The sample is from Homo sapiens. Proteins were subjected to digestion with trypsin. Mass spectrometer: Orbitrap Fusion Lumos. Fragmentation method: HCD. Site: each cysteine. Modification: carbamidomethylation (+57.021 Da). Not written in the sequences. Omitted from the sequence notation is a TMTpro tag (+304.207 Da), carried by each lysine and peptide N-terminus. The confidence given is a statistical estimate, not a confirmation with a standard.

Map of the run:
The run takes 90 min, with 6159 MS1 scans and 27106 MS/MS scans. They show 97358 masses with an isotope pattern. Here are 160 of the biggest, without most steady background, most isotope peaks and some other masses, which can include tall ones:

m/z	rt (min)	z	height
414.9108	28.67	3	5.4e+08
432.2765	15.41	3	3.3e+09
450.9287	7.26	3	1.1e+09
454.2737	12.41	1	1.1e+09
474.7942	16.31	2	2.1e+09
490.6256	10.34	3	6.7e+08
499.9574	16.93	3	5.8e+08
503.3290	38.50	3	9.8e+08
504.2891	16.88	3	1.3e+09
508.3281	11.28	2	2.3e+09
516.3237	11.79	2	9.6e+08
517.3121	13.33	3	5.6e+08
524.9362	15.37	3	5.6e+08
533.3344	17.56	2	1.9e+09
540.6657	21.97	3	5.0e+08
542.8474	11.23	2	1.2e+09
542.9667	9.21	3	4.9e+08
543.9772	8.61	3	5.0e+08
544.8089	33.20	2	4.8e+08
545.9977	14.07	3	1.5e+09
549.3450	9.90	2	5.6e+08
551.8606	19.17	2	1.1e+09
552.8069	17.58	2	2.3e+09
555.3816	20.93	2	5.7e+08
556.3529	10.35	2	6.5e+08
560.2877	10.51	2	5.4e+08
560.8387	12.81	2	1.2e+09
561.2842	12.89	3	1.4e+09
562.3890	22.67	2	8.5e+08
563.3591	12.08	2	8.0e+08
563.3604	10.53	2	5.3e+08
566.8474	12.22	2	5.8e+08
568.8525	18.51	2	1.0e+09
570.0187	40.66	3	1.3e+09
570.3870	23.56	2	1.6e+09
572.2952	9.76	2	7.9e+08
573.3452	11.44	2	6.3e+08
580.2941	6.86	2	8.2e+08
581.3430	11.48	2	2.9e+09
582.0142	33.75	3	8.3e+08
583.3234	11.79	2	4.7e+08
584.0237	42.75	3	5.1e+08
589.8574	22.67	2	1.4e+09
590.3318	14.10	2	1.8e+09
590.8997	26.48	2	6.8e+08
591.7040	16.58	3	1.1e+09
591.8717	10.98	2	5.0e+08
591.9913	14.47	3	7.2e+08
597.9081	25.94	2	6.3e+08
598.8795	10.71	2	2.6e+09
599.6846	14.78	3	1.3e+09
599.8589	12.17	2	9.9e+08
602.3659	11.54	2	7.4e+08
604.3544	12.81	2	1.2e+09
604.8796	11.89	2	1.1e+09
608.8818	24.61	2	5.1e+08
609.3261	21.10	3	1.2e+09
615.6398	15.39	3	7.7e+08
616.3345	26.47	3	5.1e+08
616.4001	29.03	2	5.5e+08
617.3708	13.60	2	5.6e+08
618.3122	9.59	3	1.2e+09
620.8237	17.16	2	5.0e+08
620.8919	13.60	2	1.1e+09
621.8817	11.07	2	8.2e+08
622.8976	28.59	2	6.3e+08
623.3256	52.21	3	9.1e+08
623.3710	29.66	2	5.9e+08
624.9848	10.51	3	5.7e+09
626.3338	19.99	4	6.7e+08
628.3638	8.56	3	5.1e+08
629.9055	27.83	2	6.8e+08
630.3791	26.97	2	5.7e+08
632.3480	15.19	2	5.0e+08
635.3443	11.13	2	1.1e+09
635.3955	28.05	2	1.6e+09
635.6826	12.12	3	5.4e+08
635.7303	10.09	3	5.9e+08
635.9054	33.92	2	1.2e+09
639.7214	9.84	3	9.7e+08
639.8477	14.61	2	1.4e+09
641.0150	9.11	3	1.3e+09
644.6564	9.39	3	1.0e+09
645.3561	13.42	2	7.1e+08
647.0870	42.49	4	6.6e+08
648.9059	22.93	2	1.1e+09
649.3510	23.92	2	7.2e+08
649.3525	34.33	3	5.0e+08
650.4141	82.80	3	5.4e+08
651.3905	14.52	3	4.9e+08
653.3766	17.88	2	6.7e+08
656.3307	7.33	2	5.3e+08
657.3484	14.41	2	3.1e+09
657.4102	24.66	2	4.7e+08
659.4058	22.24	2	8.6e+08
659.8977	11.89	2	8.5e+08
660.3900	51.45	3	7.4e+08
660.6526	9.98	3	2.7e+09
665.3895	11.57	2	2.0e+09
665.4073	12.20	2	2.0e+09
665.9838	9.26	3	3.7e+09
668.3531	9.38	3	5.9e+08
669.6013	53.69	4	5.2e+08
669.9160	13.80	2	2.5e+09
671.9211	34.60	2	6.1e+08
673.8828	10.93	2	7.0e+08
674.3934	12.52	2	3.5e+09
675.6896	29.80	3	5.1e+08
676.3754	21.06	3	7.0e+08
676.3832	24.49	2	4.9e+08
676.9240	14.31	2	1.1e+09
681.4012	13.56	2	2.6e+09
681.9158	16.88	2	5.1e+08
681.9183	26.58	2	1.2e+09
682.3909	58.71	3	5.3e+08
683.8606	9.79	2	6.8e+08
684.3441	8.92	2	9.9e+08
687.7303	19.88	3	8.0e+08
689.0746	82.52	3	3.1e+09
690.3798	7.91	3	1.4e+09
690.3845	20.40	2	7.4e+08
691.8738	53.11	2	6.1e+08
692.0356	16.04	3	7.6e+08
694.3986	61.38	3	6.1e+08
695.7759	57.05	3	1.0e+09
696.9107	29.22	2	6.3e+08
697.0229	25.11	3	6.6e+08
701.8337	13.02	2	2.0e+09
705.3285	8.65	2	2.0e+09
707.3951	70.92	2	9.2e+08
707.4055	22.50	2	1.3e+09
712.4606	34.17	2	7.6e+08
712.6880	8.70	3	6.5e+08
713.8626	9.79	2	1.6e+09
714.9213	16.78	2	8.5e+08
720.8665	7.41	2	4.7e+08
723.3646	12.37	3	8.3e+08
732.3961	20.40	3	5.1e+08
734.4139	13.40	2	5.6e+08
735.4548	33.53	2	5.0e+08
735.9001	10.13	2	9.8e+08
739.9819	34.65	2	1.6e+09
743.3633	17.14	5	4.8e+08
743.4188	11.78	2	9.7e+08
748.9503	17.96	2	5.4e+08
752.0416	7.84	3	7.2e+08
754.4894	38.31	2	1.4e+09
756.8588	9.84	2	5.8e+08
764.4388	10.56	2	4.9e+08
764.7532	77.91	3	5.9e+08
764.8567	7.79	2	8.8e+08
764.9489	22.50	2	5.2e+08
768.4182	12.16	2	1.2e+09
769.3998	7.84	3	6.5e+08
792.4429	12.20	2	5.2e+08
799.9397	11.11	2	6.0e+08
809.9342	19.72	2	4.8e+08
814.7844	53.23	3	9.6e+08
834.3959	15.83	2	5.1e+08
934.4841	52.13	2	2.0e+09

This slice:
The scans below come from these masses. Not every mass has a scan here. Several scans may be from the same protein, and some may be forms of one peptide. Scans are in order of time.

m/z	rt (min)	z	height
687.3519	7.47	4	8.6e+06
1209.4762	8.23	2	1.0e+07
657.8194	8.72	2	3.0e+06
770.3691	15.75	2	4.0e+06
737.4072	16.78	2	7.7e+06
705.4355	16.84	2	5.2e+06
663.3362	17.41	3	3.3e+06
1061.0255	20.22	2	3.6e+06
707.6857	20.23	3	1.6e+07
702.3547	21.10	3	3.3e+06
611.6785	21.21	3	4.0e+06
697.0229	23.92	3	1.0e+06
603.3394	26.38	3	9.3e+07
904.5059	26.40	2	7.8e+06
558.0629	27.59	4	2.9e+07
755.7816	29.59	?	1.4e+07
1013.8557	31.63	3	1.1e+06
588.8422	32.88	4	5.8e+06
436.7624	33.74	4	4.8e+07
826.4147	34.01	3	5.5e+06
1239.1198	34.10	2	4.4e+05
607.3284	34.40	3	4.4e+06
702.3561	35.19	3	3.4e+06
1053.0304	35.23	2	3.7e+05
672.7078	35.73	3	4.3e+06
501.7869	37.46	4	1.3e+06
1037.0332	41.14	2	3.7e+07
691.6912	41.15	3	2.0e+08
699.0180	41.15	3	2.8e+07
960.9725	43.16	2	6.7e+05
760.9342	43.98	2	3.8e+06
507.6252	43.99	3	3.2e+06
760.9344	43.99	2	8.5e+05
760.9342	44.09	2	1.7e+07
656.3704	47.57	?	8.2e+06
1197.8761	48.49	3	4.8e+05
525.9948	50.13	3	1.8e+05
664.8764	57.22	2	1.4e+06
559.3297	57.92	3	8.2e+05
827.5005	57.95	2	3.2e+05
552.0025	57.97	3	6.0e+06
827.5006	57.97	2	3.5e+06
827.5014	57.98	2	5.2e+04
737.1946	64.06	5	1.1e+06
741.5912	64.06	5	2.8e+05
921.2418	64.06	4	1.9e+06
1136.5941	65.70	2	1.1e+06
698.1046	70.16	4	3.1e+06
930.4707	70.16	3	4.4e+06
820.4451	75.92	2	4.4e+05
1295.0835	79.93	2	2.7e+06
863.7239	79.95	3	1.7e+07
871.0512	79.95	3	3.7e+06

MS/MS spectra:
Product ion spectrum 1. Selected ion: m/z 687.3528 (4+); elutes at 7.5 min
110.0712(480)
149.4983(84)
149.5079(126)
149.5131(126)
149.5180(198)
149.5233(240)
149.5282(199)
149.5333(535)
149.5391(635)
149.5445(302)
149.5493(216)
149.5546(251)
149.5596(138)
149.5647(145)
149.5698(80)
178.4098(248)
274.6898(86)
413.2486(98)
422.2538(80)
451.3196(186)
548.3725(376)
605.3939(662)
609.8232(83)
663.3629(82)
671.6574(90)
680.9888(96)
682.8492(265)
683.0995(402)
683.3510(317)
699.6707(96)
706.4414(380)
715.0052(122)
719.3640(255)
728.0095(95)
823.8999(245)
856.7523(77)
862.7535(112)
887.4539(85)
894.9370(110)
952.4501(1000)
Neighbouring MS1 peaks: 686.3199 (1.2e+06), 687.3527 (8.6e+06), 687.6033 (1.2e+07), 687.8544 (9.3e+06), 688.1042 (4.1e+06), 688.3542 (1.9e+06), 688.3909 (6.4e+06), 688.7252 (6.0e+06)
Sequence: AEGTVNEGRPESDAADHTGPK (high)
Peak annotations:
952.4501: b16^2
605.3939: y3
110.0712: imm. H
683.0995: p-17^4
706.4414: y4
548.3725: y2
683.3510: p-17^4 isotope
682.8492: p-18^4
823.8999: b13^2
451.3196: y1
894.9370: b15^2
413.2486: y5-18^2
680.9888: b17^3
274.6898: y2^2
609.8232: b9^2
663.3629: b4
422.2538: y5^2

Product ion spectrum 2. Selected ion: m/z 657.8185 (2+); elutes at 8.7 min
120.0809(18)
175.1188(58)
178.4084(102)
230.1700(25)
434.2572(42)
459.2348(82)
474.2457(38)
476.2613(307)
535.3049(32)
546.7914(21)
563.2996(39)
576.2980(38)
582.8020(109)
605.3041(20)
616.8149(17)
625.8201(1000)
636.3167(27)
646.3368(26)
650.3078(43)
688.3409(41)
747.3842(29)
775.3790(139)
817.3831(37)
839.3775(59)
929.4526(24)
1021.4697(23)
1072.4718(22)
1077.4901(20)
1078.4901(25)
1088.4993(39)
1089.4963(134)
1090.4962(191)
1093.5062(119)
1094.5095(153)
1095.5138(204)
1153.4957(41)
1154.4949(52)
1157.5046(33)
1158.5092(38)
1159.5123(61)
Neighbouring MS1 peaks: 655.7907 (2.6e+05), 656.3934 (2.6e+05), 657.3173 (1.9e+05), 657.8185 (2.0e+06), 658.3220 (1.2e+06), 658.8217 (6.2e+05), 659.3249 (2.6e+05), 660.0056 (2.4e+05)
Sequence: EEM(ox)EPGFR (very high)
Peak annotations:
625.8201: p-64^2
476.2613: y4
775.3790: b4-64
459.2348: y4-17
839.3775: b4
175.1188: y1
434.2572: b1
688.3409: y6-64
563.2996: b2
817.3831: y7-64
535.3049: a2
646.3368: b3-64
929.4526: b6-64
605.3041: y5
120.0809: imm. F

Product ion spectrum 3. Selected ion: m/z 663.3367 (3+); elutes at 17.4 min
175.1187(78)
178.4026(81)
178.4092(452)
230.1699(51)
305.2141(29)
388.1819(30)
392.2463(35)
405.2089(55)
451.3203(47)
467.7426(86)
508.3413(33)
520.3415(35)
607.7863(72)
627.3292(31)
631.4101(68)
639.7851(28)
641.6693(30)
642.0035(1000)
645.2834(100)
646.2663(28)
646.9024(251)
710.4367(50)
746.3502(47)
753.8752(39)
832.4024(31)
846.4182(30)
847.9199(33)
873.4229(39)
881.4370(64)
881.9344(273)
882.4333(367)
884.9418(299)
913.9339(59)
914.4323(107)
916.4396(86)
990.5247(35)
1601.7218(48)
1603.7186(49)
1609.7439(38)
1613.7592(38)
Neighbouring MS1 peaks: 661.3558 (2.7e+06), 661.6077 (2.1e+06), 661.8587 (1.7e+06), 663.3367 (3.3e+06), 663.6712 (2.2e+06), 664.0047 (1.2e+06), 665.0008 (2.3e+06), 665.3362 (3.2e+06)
Sequence: SM(ox)VAVMDSDTTGK and a sodium ion in place of a proton (+21.982 Da), position not fixed by the fragments (very low) / SMVAVM(ox)DSDTTGK + a sodium ion in place of a proton (+21.982 Da) (site open) (very low)
Too few site-determining ions to place the modification firmly.
Peak annotations (first sequence):
642.0035: p-64^3
710.4367: y4
451.3203: y1
392.2463: b1
508.3413: y2
305.2141: whole tag

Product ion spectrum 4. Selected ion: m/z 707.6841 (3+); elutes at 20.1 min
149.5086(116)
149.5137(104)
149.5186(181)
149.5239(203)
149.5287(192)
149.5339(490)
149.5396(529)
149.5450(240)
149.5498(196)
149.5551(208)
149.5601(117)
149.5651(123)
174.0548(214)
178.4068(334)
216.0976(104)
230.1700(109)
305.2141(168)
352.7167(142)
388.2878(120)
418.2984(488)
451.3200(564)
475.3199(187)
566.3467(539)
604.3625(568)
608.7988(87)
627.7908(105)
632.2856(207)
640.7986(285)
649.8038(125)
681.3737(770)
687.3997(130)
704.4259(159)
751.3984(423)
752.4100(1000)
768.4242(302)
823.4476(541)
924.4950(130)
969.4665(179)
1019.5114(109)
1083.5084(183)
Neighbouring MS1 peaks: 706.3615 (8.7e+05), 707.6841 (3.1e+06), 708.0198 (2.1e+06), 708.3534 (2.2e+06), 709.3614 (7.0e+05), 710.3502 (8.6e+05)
Sequence: LGEM(ox)W(diox)NNTAADDK (high)
Peak annotations:
752.4100: y4
681.3737: y3
604.3625: b3
451.3200: y1
823.4476: y5
566.3467: y2
418.2984: b1
751.3984: b4
475.3199: b2
1083.5084: b6
969.4665: b5
305.2141: whole tag
687.3997: b4-64
924.4950: y6
1019.5114: b6-64
216.0976: internal NT

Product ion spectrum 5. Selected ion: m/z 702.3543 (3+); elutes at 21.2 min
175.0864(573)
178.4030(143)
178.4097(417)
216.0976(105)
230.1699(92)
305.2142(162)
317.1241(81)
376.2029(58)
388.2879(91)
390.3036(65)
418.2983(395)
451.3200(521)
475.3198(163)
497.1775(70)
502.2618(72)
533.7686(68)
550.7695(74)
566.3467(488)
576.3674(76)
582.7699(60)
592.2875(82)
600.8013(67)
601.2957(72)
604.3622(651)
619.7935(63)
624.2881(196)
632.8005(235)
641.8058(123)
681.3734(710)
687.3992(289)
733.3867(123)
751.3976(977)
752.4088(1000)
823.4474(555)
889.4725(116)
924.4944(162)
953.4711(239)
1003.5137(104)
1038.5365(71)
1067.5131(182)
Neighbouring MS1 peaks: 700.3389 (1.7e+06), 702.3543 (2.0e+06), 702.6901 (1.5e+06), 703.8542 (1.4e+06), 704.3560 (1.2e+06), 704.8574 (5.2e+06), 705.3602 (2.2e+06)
Compared with scan 4, the neutral mass is about 15.99 Da lighter. The peaks in common include that scan's b3, b4, y1, y2, y3, y4, y5 and y6. Shifted by that mass: that scan's b5 to 953.4711, b6 to 1067.5131.
Sequence: LGEM(ox)W(ox)NNTAADDK (high)
Peak annotations:
752.4088: y4
751.3976: b4
681.3734: y3
604.3622: b3
823.4474: y5
451.3200: y1
566.3467: y2
418.2983: b1
687.3992: b4-64
953.4711: b5
1067.5131: b6
475.3198: b2
305.2142: whole tag
924.4944: y6
733.3867: b4-18
889.4725: b5-64
216.0976: internal NT
1003.5137: b6-64
317.1241: internal W(ox)N
576.3674: a3
1038.5365: y7
390.3036: a1

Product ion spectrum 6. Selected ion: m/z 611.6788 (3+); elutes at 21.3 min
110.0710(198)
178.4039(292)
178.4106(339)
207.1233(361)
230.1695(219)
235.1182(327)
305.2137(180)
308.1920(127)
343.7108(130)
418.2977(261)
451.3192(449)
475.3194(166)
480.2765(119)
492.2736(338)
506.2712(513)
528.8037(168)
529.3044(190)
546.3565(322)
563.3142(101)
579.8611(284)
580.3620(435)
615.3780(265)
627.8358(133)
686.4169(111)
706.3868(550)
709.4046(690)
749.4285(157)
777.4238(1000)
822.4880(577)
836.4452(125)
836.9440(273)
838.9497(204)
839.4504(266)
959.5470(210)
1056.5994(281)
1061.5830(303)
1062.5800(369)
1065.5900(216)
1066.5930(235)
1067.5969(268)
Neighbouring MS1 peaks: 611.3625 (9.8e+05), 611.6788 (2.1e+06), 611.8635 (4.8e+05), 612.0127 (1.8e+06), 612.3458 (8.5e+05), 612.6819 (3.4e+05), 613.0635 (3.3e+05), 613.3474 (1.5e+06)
Sequence: LGACAPHLEEK (very high)
Peak annotations:
777.4238: b5
709.4046: y3
822.4880: y4
706.3868: b4
506.2712: b7^2
451.3192: y1
580.3620: y2
207.1233: internal PH-28
235.1182: internal PH
546.3565: b3
1056.5994: y6
418.2977: b1
959.5470: y5
110.0710: imm. H
529.3044: y6^2 isotope
305.2137: whole tag
528.8037: y6^2
475.3194: b2
749.4285: a5
480.2765: y5^2

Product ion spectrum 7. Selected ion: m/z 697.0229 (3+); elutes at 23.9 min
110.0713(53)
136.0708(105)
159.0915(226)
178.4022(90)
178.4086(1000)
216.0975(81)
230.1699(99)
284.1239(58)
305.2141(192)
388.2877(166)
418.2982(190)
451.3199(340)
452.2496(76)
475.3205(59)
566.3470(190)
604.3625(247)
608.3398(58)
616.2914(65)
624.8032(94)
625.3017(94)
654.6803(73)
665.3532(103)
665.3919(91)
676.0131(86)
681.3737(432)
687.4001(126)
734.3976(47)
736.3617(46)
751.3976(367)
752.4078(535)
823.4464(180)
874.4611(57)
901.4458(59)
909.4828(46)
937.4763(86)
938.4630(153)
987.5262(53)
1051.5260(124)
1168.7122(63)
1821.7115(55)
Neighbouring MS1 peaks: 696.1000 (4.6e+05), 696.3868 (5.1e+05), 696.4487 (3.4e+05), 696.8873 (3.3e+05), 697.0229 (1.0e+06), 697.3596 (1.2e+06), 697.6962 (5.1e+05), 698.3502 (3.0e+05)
Relative to scan 5, the neutral mass is about 15.99 Da lighter. Shared peaks include that scan's b2, b3, b4, y1, y2, y3, y4 and y5. Moved by the same mass: that scan's b5 to 937.4763, b6 to 1051.5260.
Sequence: LGEM(ox)WNNTAADDK (very high)
Peak annotations:
752.4078: y4
681.3737: y3
751.3976: b4
451.3199: y1
604.3625: b3
159.0915: imm. W
305.2141: whole tag
418.2982: b1
566.3470: y2
823.4464: y5
687.4001: b4-64
1051.5260: b6
937.4763: b5
216.0975: internal NT
475.3205: b2
987.5262: b6-64
734.3976: y4-18
909.4828: a5

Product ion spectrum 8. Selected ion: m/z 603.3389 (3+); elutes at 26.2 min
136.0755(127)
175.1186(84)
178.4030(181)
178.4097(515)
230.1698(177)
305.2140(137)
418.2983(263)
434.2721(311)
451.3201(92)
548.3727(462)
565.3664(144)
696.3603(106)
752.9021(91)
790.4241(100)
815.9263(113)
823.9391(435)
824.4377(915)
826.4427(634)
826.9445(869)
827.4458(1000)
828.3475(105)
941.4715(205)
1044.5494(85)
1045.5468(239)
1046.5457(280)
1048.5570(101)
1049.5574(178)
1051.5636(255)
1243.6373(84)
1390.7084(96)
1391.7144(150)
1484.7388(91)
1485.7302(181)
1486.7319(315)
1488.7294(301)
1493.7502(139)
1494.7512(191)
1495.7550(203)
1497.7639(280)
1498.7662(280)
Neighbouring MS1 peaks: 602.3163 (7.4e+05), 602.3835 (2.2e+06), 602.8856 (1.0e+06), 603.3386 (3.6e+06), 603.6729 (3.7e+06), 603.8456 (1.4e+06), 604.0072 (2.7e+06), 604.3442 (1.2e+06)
Sequence: LFCSEYRPK (very high)
Peak annotations:
548.3727: y2
434.2721: y4^2
418.2983: b1
941.4715: b5
1391.7144: y8 isotope
565.3664: b2
305.2140: whole tag
136.0755: imm. Y
1390.7084: y8
451.3201: y1
1243.6373: y7

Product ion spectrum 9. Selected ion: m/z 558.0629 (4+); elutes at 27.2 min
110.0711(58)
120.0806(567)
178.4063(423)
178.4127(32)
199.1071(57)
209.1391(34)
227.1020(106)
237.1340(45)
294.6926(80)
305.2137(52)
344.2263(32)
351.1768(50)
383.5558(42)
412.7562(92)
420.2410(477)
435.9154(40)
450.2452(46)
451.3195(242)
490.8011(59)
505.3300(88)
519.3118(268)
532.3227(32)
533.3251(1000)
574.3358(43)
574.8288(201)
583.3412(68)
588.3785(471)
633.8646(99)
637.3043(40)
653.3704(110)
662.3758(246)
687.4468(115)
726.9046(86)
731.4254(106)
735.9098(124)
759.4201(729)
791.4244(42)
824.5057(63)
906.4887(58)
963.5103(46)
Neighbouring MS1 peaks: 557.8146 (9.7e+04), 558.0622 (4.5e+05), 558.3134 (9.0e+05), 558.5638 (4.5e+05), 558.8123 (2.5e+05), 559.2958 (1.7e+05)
Sequence: DLPEFGTQGGVHVHK (very high)
Peak annotations:
533.3251: b2
759.4201: b4
120.0806: imm. F
420.2410: b1
588.3785: y2
519.3118: y7^2
662.3758: y10^2
451.3195: y1
574.8288: y8-17^2
735.9098: y11^2
687.4468: y3
653.3704: y10-18^2
227.1020: internal PE
731.4254: a4
633.8646: y9^2
412.7562: y4^2
505.3300: a2
726.9046: y11-18^2
294.6926: y2^2
583.3412: y8^2
824.5057: y4
490.8011: y6^2
906.4887: b5
110.0711: imm. H
199.1071: internal PE-28
305.2137: whole tag
351.1768: internal GGVH
963.5103: b6
237.1340: internal VH
791.4244: y12-18^2
209.1391: internal VH-28
344.2263: y3^2

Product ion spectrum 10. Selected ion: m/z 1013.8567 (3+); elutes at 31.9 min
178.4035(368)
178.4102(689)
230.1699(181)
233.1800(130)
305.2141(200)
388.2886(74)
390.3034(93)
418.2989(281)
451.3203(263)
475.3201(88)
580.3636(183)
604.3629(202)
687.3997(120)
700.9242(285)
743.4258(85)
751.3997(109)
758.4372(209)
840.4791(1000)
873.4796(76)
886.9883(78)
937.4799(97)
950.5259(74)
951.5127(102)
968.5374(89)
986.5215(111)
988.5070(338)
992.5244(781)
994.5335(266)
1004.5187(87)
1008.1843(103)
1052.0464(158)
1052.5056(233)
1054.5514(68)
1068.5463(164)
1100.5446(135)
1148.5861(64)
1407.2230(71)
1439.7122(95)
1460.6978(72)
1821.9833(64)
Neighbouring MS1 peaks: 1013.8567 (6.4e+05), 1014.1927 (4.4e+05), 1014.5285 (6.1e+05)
Against scan 5, this peptide measures about 934.51 Da heavier. The peaks in common include scan 5's b1, b2, b3, b4 and y1.
Sequence: LGEM(ox)WN(deam)NTAADDKQPYEK (very high)
Peak annotations:
840.4791: y4
992.5244: p-64^3
988.5070: b6-64
700.9242: y6^2
418.2989: b1
994.5335: y12^2
451.3203: y1
1052.5056: b6
758.4372: y7^2
604.3629: b3
305.2141: whole tag
580.3636: y2
1052.0464: y13^2
1100.5446: b14^2
687.3997: b4-64
751.3997: b4
1008.1843: p-17^3
951.5127: y5-17
937.4799: b5
390.3034: a1
968.5374: y5
475.3201: b2
743.4258: y3
886.9883: y10^2
873.4796: b5-64
950.5259: y5-18
1460.6978: b11-64

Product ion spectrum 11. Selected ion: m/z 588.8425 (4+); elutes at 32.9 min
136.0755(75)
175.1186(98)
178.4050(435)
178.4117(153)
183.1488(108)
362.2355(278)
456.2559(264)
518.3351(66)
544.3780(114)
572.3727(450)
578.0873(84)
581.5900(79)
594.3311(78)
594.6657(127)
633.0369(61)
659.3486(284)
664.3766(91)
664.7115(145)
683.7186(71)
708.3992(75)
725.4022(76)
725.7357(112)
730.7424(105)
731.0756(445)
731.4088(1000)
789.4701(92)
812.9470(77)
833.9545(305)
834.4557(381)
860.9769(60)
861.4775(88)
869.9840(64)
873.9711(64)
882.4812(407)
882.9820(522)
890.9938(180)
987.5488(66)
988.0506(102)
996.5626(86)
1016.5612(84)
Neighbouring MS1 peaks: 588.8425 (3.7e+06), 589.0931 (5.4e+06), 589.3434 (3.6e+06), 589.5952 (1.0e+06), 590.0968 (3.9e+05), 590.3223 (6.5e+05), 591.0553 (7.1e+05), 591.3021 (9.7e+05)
Sequence: GPLPPLRPLSSTGYRPSPR (high)
Peak annotations:
882.9820: y16-17^2 isotope
572.3727: b3
882.4812: y16-17^2
834.4557: y15-17^2 isotope
833.9545: y15-17^2
659.3486: y12^2
362.2355: b1
456.2559: y4
890.9938: y16^2
664.7115: y18^3 isotope
594.6657: y16^3 isotope
544.3780: a3
988.0506: y18-17^2 isotope
175.1186: y1
789.4701: b13^2
664.3766: y18^3
594.3311: y16^3
136.0755: imm. Y
987.5488: y18-17^2
518.3351: b7^2
633.0369: b15^3

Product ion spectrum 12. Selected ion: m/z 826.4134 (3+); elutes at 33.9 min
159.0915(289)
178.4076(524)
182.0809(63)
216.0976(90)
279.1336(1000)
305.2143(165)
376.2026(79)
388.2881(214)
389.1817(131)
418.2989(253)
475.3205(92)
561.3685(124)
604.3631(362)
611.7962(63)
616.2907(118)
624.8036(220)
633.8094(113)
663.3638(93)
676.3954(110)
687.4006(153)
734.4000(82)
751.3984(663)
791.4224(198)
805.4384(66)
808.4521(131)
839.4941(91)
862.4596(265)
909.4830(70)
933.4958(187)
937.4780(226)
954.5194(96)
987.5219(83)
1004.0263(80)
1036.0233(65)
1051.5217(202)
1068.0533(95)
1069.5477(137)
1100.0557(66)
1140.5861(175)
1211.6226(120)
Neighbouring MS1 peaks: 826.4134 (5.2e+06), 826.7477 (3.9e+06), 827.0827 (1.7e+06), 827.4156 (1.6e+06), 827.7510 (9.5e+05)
Against scan 5, the neutral mass is about 372.18 Da heavier. The peaks in common include scan 5's b1, b2, b3 and b4.
Sequence: LGEM(ox)WNNTAADDKQPY (very high)
Peak annotations:
279.1336: y2
751.3984: b4
604.3631: b3
159.0915: imm. W
418.2989: b1
937.4780: b5
1051.5217: b6
791.4224: internal DDKQ
1140.5861: y7
305.2143: whole tag
687.4006: b4-64
1069.5477: y6
389.1817: y3-18
561.3685: internal KQ
1211.6226: y8
676.3954: internal DKQ
954.5194: y5
663.3638: internal DDK
475.3205: b2
839.4941: y4
216.0976: internal NT
987.5219: b6-64
734.4000: internal ADDK
909.4830: a5
1100.0557: b14^2
1036.0233: b13^2
182.0809: y1

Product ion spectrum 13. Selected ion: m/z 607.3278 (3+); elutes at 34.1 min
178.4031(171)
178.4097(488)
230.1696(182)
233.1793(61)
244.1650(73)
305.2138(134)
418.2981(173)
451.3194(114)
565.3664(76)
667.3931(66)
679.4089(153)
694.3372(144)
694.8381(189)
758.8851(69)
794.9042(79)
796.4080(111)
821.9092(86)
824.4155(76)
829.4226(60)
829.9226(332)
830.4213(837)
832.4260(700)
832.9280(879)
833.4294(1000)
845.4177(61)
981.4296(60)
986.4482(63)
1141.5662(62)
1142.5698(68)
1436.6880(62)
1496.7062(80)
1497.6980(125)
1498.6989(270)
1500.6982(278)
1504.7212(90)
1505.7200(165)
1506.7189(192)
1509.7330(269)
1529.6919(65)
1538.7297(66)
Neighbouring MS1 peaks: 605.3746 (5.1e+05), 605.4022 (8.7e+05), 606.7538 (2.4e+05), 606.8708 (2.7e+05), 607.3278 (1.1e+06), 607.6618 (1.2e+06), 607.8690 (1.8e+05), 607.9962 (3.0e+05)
Sequence: LFNPPEESEK with a sodium ion in place of a proton (+21.982 Da) (unlocalised) (low)
Peak annotations:
418.2981: b1
679.4089: b3
305.2138: whole tag
451.3194: y1
565.3664: b2
1142.5698: y7 isotope
667.3931: y3
1141.5662: y7

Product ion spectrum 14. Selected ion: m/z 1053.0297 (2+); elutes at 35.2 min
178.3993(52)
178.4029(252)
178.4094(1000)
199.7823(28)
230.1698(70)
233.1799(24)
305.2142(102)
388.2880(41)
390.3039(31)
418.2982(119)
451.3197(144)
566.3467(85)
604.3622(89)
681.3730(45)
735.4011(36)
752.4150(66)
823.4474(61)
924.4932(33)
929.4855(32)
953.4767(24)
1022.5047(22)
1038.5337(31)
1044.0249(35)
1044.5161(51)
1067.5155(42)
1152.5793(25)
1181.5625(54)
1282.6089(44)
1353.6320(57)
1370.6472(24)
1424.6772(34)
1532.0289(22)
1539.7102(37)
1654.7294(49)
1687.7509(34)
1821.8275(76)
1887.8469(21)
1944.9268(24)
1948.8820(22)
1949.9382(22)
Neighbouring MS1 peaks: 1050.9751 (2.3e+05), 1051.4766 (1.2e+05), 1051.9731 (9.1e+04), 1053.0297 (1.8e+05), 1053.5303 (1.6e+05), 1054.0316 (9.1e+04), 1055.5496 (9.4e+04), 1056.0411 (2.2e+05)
Against scan 4, this peptide measures about 15.99 Da lighter. Shared peaks include that scan's b1, b3, y1, y2, y3, y4, y5 and y6. Shifted by that mass: that scan's b4 to 735.4011, b5 to 953.4767, b6 to 1067.5155.
Sequence: LGEMW(diox)NNTAADDK (high)
Peak annotations:
451.3197: y1
418.2982: b1
305.2142: whole tag
604.3622: b3
566.3467: y2
752.4150: y4
823.4474: y5
1353.6320: b9
1181.5625: b7
1044.5161: p-17^2
1654.7294: b12
681.3730: y3
1282.6089: b8
1067.5155: b6
1539.7102: b11
735.4011: b4
1044.0249: p-18^2
1687.7509: y12
1424.6772: b10
924.4932: y6
1038.5337: y7
390.3039: a1
1152.5793: y8
1370.6472: y9
953.4767: b5

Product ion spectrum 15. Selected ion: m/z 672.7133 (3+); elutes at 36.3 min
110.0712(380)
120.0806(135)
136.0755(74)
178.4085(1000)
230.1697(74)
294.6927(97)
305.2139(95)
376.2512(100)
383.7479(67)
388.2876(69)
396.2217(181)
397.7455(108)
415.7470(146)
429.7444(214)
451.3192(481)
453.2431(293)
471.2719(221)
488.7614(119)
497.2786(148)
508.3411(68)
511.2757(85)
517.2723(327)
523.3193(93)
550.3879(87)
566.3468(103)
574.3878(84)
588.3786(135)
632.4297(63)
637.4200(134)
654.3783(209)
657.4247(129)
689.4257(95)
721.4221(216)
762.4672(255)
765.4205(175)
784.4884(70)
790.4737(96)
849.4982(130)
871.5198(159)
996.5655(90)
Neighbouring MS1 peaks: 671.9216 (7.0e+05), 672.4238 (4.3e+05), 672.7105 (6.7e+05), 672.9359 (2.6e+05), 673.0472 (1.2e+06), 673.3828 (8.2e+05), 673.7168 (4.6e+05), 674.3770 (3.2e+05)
Sequence: AFNQFSNLTTHK (very high)
Peak annotations:
451.3192: y1
110.0712: imm. H
453.2431: internal LTTH
765.4205: b4
588.3786: y2
120.0806: imm. F
376.2512: b1
294.6927: y2^2
790.4737: y4
305.2139: whole tag
689.4257: y3
523.3193: b2

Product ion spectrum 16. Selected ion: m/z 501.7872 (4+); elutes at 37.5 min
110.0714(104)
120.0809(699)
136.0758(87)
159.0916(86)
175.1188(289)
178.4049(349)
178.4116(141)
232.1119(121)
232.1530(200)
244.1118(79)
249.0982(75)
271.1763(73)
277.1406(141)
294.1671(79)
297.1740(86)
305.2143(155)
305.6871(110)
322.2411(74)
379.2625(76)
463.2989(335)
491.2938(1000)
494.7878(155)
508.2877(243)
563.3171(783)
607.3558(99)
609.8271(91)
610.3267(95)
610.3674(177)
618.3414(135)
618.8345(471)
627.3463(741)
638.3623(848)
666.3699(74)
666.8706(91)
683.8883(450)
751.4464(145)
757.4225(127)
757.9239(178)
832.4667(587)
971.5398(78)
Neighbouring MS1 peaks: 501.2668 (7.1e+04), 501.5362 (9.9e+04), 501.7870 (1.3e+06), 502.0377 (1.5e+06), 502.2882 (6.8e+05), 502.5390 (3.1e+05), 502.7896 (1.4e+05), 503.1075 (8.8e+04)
Sequence: WFLQHRPQVGYIR (very high)
Peak annotations:
491.2938: b1
638.3623: b2
563.3171: y9^2
627.3463: y10^2
120.0809: imm. F
832.4667: y7
618.8345: y10-17^2
683.8883: y11^2
463.2989: a1
175.1188: y1
508.2877: y4
757.9239: y12^2 isotope
610.3674: a2
305.2143: whole tag
494.7878: y8^2
751.4464: b3
757.4225: y12^2
110.0714: imm. H
607.3558: y5
136.0758: imm. Y
159.0916: imm. W
294.1671: internal HR
971.5398: y8-17
271.1763: y2-17

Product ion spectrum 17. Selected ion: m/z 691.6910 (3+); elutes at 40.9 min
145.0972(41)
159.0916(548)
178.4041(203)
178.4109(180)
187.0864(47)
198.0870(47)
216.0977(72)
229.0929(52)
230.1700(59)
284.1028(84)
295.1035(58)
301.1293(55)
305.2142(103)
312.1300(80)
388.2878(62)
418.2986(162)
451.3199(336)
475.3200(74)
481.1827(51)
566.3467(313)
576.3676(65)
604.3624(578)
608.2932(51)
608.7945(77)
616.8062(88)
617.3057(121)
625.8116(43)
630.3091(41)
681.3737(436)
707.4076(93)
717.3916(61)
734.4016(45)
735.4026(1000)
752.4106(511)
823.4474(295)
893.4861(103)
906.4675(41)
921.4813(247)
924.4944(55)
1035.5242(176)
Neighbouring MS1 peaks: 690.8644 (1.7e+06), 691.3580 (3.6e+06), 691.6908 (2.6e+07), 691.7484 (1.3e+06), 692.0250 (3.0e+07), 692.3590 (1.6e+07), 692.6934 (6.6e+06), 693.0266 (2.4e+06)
Against scan 7, the neutral mass is about 16.00 Da lighter. Recurring here: scan 7's b1, b2, b3, y1, y2, y3, y4 and y5. Moved by the same mass: that scan's b4 to 735.4026, b5 to 921.4813, b6 to 1035.5242.
Sequence: LGEMWNNTAADDK (very high)
Peak annotations:
735.4026: b4
604.3624: b3
159.0916: imm. W
752.4106: y4
681.3737: y3
451.3199: y1
566.3467: y2
823.4474: y5
921.4813: b5
1035.5242: b6
418.2986: b1
893.4861: a5
305.2142: whole tag
707.4076: a4
475.3200: b2
216.0977: internal NT
576.3676: a3
717.3916: b4-18
301.1293: internal WN
924.4944: y6
229.0929: internal NN
198.0870: internal NT-18
734.4016: y4-18

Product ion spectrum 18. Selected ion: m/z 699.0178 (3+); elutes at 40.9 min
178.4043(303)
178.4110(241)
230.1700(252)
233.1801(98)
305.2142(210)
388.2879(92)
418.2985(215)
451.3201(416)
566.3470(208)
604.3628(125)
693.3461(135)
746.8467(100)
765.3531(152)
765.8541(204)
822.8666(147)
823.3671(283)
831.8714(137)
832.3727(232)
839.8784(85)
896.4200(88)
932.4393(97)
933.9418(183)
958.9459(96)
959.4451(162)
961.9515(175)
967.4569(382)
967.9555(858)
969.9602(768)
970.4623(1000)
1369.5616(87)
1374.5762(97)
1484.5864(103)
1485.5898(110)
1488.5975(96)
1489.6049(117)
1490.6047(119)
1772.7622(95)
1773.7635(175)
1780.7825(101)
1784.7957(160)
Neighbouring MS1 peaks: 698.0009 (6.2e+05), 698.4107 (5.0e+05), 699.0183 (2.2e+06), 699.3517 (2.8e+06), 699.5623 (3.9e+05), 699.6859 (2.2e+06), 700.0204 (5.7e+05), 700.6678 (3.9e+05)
Sequence: LGEMWNNTAADDK, carrying a sodium ion in place of a proton (+21.982 Da) at an undetermined site (low)
Peak annotations:
451.3201: y1
418.2985: b1
305.2142: whole tag
566.3470: y2
693.3461: p-17^3
604.3628: b3

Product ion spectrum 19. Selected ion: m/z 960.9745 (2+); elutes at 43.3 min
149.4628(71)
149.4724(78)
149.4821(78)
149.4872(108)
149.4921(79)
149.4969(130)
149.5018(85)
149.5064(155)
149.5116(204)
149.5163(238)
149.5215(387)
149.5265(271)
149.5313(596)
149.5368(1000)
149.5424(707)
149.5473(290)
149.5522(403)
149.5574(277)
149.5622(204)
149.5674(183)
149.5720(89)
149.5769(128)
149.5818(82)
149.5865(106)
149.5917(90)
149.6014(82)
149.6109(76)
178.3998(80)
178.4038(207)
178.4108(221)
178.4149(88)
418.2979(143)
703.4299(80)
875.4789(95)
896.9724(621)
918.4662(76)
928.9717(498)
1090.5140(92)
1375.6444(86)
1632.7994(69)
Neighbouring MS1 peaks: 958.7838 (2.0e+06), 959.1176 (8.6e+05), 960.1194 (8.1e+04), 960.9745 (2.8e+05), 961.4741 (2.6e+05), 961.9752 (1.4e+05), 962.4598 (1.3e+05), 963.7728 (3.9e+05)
Sequence: LLGDGDLM(ox)M(ox)TSFER (low)
Peak annotations:
928.9717: p-64^2
418.2979: b1
875.4789: b6
703.4299: b4

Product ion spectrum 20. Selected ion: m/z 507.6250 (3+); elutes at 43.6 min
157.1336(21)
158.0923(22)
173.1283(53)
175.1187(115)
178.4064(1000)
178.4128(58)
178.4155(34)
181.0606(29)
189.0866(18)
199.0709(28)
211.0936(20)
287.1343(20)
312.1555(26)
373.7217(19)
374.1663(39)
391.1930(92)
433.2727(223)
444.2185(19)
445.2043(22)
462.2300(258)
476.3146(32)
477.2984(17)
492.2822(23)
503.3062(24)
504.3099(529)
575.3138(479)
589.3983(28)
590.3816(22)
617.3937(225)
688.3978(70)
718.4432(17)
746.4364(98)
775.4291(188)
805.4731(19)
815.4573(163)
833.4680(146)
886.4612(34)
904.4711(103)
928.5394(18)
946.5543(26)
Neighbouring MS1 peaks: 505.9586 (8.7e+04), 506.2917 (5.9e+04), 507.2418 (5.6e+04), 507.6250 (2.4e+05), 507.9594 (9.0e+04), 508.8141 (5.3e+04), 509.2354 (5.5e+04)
Sequence: QALESILASER (very high)
Peak annotations:
504.3099: b2
575.3138: y5
462.2300: y4
617.3937: b3
433.2727: b1
775.4291: y7
815.4573: b5-18
833.4680: b5
175.1187: y1
904.4711: y8
746.4364: b4
391.1930: y3
688.3978: y6
374.1663: y3-17
886.4612: y8-18
476.3146: a2
589.3983: a3
946.5543: b6
158.0923: y1-17
445.2043: y4-17
287.1343: y2-17
444.2185: y4-18
805.4731: a5
928.5394: b6-18
718.4432: a4

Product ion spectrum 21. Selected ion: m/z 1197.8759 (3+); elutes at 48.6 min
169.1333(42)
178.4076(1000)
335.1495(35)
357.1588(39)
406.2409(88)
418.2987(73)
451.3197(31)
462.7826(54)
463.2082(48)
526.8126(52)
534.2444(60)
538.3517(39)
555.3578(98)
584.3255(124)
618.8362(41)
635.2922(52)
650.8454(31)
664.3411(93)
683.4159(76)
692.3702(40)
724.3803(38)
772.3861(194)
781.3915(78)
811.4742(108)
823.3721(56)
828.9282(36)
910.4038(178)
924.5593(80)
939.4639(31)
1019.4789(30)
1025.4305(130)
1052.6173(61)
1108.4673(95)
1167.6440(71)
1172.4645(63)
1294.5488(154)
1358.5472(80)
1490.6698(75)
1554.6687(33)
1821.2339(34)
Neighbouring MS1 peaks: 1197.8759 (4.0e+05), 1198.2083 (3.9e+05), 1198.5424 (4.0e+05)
Sequence: LHQQLQDCFSISDCPVWM(ox)DSSTTAQCR picked at isotope +1 (high)
Peak annotations:
772.3861: b10-18^2
910.4038: y8
1294.5488: y11-64
1025.4305: y9
584.3255: b7^2
811.4742: b4
555.3578: b2
1108.4673: y10-64
664.3411: b8^2
406.2409: b4^2
1358.5472: y11
924.5593: b5
781.3915: b10^2
683.4159: b3
1490.6698: y13-64
418.2987: b1
1167.6440: b7
1172.4645: y10
1052.6173: b6
534.2444: y4
823.3721: y7
462.7826: b5^2
526.8126: b6^2
635.2922: y5
463.2082: y3
357.1588: internal CPV
828.9282: b11-18^2
335.1495: y2
1554.6687: y13

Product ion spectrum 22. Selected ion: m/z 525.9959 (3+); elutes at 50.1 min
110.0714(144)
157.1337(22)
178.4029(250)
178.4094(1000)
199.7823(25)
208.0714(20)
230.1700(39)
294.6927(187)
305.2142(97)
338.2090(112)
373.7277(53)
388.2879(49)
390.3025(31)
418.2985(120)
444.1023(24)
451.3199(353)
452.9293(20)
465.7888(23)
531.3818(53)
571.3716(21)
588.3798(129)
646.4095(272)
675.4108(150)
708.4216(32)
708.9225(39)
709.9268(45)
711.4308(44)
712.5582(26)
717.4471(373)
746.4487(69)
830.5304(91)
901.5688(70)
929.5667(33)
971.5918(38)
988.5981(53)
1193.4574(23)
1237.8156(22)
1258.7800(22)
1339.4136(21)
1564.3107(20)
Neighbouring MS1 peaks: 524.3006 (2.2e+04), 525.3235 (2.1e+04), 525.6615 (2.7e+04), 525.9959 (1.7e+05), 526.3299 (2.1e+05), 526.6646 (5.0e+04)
Sequence: LLDALASHK (very high)
Peak annotations:
717.4471: b4
451.3199: y1
646.4095: b3
294.6927: y2^2
675.4108: y3
110.0714: imm. H
588.3798: y2
418.2985: b1
338.2090: y3^2
305.2142: whole tag
830.5304: b5
901.5688: b6
746.4487: y4
373.7277: y4^2
531.3818: b2
988.5981: b7
390.3025: a1
465.7888: y6^2

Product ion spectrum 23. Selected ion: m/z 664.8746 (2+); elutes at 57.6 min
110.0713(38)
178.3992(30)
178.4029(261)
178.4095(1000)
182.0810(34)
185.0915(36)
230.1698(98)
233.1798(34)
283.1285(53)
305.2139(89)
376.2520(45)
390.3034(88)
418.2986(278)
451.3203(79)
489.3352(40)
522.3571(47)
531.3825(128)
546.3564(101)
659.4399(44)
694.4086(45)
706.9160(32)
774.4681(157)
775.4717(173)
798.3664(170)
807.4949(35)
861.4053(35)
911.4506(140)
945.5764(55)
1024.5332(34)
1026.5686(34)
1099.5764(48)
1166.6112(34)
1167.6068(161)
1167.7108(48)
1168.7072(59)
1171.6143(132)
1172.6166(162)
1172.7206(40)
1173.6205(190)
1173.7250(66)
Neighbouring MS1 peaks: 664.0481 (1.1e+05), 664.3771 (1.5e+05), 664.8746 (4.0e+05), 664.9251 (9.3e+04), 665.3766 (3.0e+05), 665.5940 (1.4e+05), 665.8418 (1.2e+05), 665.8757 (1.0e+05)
Sequence: no reliable match

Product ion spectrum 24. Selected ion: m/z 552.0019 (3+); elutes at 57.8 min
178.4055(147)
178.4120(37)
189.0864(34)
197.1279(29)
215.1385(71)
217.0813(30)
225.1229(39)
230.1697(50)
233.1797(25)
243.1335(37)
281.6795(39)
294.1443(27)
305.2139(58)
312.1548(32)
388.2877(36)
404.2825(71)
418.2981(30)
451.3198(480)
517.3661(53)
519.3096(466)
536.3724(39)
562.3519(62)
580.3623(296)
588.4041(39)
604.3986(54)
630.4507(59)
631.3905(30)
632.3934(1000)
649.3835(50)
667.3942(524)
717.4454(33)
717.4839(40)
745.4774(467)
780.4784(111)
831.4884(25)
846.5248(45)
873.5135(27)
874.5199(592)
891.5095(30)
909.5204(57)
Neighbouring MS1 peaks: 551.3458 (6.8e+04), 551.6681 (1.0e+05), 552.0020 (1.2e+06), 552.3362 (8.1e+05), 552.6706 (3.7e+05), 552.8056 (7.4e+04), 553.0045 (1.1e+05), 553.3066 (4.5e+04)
Sequence: VDLIELSEK (very high)
Peak annotations:
632.3934: b3
874.5199: b5
667.3942: y3
451.3198: y1
745.4774: b4
519.3096: b2
580.3623: y2
780.4784: y4
404.2825: b1
215.1385: internal IE-28
562.3519: y2-18
305.2139: whole tag
909.5204: y5
604.3986: a3
649.3835: y3-18
846.5248: a5
717.4839: a4
225.1229: internal IE-18
281.6795: y2-18^2
243.1335: internal IE
189.0864: internal SE-28
217.0813: internal SE
891.5095: y5-18

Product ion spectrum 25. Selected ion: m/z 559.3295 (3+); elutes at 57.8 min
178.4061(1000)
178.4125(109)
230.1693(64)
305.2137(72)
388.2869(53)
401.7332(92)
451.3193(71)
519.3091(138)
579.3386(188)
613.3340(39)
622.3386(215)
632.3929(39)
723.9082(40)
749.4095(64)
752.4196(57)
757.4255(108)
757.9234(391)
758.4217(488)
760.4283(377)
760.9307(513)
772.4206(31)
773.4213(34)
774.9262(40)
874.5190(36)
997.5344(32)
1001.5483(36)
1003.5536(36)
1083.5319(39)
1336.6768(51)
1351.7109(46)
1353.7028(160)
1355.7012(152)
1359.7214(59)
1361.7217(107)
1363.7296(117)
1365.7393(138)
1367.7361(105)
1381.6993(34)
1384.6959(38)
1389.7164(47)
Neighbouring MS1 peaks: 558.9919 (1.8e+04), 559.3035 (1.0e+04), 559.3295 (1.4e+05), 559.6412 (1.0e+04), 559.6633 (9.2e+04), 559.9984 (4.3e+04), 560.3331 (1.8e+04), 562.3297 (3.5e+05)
Sequence: none found

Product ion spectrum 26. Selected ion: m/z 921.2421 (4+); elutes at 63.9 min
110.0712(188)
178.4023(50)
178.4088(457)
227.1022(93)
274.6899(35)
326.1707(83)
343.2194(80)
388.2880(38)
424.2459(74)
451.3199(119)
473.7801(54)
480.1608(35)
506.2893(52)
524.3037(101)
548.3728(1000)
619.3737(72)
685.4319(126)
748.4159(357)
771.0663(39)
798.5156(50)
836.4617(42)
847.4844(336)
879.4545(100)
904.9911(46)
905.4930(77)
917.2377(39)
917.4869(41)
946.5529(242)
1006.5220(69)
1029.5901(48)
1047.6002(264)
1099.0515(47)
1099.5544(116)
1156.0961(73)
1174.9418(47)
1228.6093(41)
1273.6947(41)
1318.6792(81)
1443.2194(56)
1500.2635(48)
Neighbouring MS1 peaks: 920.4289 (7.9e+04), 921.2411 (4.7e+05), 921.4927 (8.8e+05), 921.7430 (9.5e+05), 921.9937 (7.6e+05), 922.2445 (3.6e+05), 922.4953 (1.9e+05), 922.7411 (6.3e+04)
Sequence: NSLEVVTPEVLGESDHGNCITSLQLHPK (very high)
Peak annotations:
548.3728: y2
748.4159: b4
847.4844: b5
1047.6002: b7
946.5529: b6
110.0712: imm. H
685.4319: y3
451.3199: y1
1099.5544: y17^2 isotope
227.1022: internal PE
326.1707: internal PEV
343.2194: y3^2
905.4930: y13^2 isotope
619.3737: b3
506.2893: b2
798.5156: y4
1029.5901: b7-18
1099.0515: y17^2
904.9911: y13^2
836.4617: y12^2
1273.6947: b9
274.6899: y2^2

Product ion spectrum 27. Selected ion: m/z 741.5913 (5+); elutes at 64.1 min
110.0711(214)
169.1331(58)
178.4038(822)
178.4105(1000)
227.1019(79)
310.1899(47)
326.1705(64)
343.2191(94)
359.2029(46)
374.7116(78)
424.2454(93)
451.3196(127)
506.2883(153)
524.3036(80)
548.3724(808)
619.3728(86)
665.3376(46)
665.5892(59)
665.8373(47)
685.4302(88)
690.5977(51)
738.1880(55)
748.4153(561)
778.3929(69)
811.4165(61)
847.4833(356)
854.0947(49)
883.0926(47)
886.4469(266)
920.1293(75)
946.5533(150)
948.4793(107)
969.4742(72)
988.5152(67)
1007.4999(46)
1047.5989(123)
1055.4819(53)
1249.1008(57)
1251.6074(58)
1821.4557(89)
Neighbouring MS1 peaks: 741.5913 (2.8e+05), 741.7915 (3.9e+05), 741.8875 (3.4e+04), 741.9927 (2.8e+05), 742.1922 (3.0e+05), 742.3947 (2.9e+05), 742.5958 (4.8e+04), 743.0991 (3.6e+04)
Sequence: NSLEVVTPEVLGESDHGNCITSLQLHPK with a sodium ion in place of a proton (+21.982 Da) (unlocalised) (low)
Peak annotations:
548.3724: y2
748.4153: b4
847.4833: b5
886.4469: y21^3
110.0711: imm. H
506.2883: b2
946.5533: b6
451.3196: y1
1047.5989: b7
343.2191: y3^2
685.4302: y3
619.3728: b3
227.1019: internal PE
920.1293: y22^3
326.1705: internal PEV
738.1880: p-17^5
854.0947: y20^3

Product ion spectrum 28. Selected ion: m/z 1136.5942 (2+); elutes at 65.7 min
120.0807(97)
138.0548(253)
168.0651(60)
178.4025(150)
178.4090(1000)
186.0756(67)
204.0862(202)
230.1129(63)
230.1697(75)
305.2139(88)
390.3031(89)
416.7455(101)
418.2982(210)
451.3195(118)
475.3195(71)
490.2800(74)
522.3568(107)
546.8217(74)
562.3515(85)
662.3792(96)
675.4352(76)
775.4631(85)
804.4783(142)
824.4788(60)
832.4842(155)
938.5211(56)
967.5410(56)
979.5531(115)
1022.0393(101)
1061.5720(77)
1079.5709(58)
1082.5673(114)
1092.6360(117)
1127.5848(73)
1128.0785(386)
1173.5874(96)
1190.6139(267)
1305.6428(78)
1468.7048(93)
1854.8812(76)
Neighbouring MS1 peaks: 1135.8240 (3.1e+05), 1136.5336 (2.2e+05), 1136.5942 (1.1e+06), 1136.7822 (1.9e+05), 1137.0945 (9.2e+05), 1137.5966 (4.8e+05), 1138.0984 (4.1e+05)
Sequence: LGSLEYDENTSIIFRPN (very high)
Peak annotations:
1128.0785: p-17^2
1190.6139: y10
418.2982: b1
804.4783: b5
1082.5673: b7
1022.0393: b15^2
120.0807: imm. F
1173.5874: y10-17
1468.7048: y12
390.3031: a1
305.2139: whole tag
562.3515: b3
1305.6428: y11
1061.5720: y9
1854.8812: y16
675.4352: b4
1127.5848: p-18^2
475.3195: b2
230.1129: y2
967.5410: b6

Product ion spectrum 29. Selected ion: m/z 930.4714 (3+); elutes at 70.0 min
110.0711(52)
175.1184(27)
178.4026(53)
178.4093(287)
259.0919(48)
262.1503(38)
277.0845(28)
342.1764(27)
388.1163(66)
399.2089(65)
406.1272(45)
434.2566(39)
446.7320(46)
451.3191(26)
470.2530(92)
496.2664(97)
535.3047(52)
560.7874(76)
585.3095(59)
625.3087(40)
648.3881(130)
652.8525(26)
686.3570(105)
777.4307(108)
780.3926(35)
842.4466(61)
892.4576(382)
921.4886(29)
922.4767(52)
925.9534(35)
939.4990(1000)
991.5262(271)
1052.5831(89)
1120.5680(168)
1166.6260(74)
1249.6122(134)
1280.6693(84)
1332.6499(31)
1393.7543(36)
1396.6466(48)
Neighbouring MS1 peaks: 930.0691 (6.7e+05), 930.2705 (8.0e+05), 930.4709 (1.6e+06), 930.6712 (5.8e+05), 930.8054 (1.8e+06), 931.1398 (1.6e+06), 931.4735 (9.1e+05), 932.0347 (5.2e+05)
Sequence: ETIEDVEEM(ox)LNNLPGVTSVHSR (very high)
Peak annotations:
939.4990: y9
892.4576: b5
991.5262: b6
1120.5680: b7
1249.6122: b8
648.3881: b3
777.4307: b4
686.3570: y6
470.2530: y9^2
1052.5831: y10
1280.6693: y12
1166.6260: y11
388.1163: internal EEM(ox)-18
399.2089: y3
842.4466: y8
585.3095: y5
110.0711: imm. H
922.4767: y9-17
535.3047: b2
259.0919: internal EE
1396.6466: b9
406.1272: internal EEM(ox)
434.2566: b1
262.1503: y2
1393.7543: y13
1332.6499: b9-64
921.4886: y9-18
277.0845: internal EM(ox)
342.1764: internal LNN
175.1184: y1

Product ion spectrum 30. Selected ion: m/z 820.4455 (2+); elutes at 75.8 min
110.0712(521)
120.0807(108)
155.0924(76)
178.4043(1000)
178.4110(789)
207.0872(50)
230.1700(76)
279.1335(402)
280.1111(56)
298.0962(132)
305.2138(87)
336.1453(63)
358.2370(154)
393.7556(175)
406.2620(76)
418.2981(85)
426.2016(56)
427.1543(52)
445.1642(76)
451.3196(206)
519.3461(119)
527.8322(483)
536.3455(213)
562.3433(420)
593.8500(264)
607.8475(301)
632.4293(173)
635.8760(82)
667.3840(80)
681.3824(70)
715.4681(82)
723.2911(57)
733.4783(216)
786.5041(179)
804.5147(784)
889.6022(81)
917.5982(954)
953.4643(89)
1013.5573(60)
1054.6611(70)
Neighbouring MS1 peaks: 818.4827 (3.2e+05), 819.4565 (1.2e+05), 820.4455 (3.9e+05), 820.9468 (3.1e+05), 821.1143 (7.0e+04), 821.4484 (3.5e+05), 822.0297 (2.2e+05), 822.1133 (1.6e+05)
Sequence: TILTAIHCFPY (very high)
Peak annotations:
917.5982: b6
804.5147: b5
110.0712: imm. H
527.8322: b7^2
279.1335: y2
607.8475: b8^2
733.4783: b4
786.5041: b5-18
632.4293: b3
298.0962: internal HC
519.3461: b2
120.0807: imm. F
305.2138: whole tag
715.4681: b4-18
889.6022: a6
445.1642: internal HCF
406.2620: b1
1054.6611: b7
681.3824: b9^2
723.2911: y5
426.2016: y3

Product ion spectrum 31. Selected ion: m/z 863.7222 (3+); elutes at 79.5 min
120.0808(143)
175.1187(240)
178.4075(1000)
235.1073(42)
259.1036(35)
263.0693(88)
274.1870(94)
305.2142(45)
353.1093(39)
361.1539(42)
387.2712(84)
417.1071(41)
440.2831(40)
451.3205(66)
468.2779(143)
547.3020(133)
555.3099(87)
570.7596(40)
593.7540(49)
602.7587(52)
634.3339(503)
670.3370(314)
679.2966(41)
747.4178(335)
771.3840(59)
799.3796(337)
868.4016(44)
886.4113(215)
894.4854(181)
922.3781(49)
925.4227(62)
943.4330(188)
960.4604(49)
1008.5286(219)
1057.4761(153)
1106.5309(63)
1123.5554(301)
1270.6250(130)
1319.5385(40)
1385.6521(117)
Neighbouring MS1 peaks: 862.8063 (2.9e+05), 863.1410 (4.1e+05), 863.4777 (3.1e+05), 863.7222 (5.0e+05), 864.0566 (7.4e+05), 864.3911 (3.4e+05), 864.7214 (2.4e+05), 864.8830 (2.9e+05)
Sequence: YSDESGNM(ox)DFDNFISCLVR (very high)
Peak annotations:
634.3339: y5
799.3796: b4
747.4178: y6
670.3370: b3
1123.5554: y9
175.1187: y1
1008.5286: y8
886.4113: b5
943.4330: b6
894.4854: y7
1057.4761: b7
120.0808: imm. F
468.2779: b1
547.3020: y4
1270.6250: y10
1385.6521: y11
274.1870: y2
263.0693: internal M(ox)D
555.3099: b2
387.2712: y3
1106.5309: y9-17
925.4227: b6-18
771.3840: a4
305.2142: whole tag
868.4016: b5-18
361.1539: internal ISC
1319.5385: b9
440.2831: a1
259.1036: internal SGN

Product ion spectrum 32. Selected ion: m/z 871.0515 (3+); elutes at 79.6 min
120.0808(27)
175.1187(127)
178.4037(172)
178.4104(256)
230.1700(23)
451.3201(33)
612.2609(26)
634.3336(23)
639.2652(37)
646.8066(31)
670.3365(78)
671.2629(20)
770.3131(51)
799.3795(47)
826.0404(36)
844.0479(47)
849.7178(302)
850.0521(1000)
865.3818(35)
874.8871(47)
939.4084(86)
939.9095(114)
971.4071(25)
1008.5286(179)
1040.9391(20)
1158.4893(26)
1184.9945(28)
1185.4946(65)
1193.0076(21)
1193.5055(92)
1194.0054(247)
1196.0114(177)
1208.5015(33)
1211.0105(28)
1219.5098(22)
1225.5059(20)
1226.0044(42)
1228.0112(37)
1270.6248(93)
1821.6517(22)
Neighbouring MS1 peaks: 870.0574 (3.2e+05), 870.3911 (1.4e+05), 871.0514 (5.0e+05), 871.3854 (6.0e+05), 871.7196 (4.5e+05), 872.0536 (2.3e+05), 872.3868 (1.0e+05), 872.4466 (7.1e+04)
Sequence: YSDESGNM(ox)DFDNFISCLVR + a sodium ion in place of a proton (+21.982 Da) (site open) (low)
Peak annotations:
849.7178: p-64^3
1008.5286: y8
175.1187: y1
939.9095: y16-64^2 isotope
1270.6248: y10
939.4084: y16-64^2
670.3365: b3
799.3795: b4
865.3818: p-17^3
120.0808: imm. F
971.4071: y16^2
634.3336: y5

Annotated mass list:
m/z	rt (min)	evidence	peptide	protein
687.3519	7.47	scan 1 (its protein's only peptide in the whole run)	AEGTVNEGRPESDAADHTGPK	MALSU1 (rests on one peptide)
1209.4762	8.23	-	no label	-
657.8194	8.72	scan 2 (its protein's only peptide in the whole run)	EEM(ox)EPGFR	IGF1R (rests on one peptide)
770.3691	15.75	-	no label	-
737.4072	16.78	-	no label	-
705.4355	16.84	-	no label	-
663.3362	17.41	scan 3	SM(ox)VAVMDSDTTGK plus a sodium ion in place of a proton (+21.982 Da), site not determined (only a guess)	CAPNS1, if the peptide is right
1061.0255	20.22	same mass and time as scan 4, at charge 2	LGEM(ox)W(diox)NNTAADDK	HMGB1 (or a close relative)
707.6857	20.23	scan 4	LGEM(ox)W(diox)NNTAADDK	HMGB1 (or a close relative)
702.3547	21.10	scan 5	LGEM(ox)W(ox)NNTAADDK	HMGB1 (or a close relative)
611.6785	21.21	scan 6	LGACAPHLEEK	XYLB
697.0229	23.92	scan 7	LGEM(ox)WNNTAADDK	HMGB1 (or a close relative)
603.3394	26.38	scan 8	LFCSEYRPK	HMGB1 (or a close relative)
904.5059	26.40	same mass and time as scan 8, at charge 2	LFCSEYRPK	HMGB1 (or a close relative)
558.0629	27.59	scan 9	DLPEFGTQGGVHVHK	XYLB
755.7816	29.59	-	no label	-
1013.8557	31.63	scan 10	LGEM(ox)WN(deam)NTAADDKQPYEK	HMGB1
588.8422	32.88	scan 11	GPLPPLRPLSSTGYRPSPR	VIRMA
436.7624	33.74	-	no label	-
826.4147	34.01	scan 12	LGEM(ox)WNNTAADDKQPY	HMGB1
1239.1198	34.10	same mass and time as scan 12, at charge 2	LGEM(ox)WNNTAADDKQPY	HMGB1
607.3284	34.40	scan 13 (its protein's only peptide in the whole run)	LFNPPEESEK, carrying a sodium ion in place of a proton (+21.982 Da) at an undetermined site (only a guess)	CMC2, if the peptide is right (rests on one peptide)
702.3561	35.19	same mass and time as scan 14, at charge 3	LGEMW(diox)NNTAADDK	HMGB1 (or a close relative)
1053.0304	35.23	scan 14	LGEMW(diox)NNTAADDK	HMGB1 (or a close relative)
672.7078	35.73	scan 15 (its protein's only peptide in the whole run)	AFNQFSNLTTHK	ZNF43 (or a close relative) (rests on one peptide)
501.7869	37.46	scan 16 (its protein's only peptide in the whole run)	WFLQHRPQVGYIR	COMP (or a close relative) (rests on one peptide)
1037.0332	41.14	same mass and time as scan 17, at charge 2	LGEMWNNTAADDK	HMGB1 (or a close relative)
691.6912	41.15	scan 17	LGEMWNNTAADDK	HMGB1 (or a close relative)
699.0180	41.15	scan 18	LGEMWNNTAADDK + a sodium ion in place of a proton (+21.982 Da) (site open) (only a guess)	HMGB1 (or a close relative), if the peptide is right
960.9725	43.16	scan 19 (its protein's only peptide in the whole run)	LLGDGDLM(ox)M(ox)TSFER (uncertain)	ANKRD11, if the peptide is right (rests on one peptide)
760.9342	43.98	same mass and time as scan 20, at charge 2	QALESILASER	RAB3GAP2
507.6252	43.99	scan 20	QALESILASER	RAB3GAP2
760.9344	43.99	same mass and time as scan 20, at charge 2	QALESILASER	RAB3GAP2
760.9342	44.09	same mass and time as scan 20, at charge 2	QALESILASER	RAB3GAP2
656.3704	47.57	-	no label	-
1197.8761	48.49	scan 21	LHQQLQDCFSISDCPVWM(ox)DSSTTAQCR picked at isotope +1	XYLB
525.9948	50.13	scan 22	LLDALASHK	VIRMA
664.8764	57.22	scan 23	no label	-
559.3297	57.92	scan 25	no label	-
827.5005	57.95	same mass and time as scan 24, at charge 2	VDLIELSEK	VIRMA
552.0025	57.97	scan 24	VDLIELSEK	VIRMA
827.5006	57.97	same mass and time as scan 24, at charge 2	VDLIELSEK	VIRMA
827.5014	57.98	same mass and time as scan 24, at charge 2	VDLIELSEK	VIRMA
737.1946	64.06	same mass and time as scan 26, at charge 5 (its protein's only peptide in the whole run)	NSLEVVTPEVLGESDHGNCITSLQLHPK	DCAF10 (rests on one peptide)
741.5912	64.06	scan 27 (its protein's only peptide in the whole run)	NSLEVVTPEVLGESDHGNCITSLQLHPK + a sodium ion in place of a proton (+21.982 Da) (site open) (only a guess)	DCAF10, if the peptide is right (rests on one peptide)
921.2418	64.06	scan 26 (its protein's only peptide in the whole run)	NSLEVVTPEVLGESDHGNCITSLQLHPK	DCAF10 (rests on one peptide)
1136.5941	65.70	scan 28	LGSLEYDENTSIIFRPN	VIRMA
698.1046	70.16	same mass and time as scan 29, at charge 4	ETIEDVEEM(ox)LNNLPGVTSVHSR	PSMD13
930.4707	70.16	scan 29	ETIEDVEEM(ox)LNNLPGVTSVHSR	PSMD13
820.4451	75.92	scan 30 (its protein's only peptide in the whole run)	TILTAIHCFPY	DOCK9 (rests on one peptide)
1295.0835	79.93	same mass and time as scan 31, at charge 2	YSDESGNM(ox)DFDNFISCLVR	CAPNS1
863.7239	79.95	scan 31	YSDESGNM(ox)DFDNFISCLVR	CAPNS1
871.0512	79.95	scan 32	YSDESGNM(ox)DFDNFISCLVR with a sodium ion in place of a proton (+21.982 Da) (unlocalised) (only a guess)	CAPNS1, if the peptide is right

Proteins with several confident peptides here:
- Scans 4, 5, 7, 8, 10, 12, 14 and 17: 4 peptides of High mobility group protein B1 (HMGB1, P09429). These scans cover residues 104-112 and 129-146 of its 215 residues. 2 of the peptides could also come from a close relative. Scan 18 may belong here too.
- Scans 6, 9 and 21: 3 peptides of Xylulose kinase (XYLB, O75191). These scans cover residues 42-56, 121-147 and 234-244 of its 536 residues.
- Scans 11, 22, 24 and 28: 4 peptides of Protein virilizer homolog (VIRMA, Q69YN4). These scans cover residues 87-103, 1228-1236, 1550-1558 and 1750-1768 of its 1812 residues.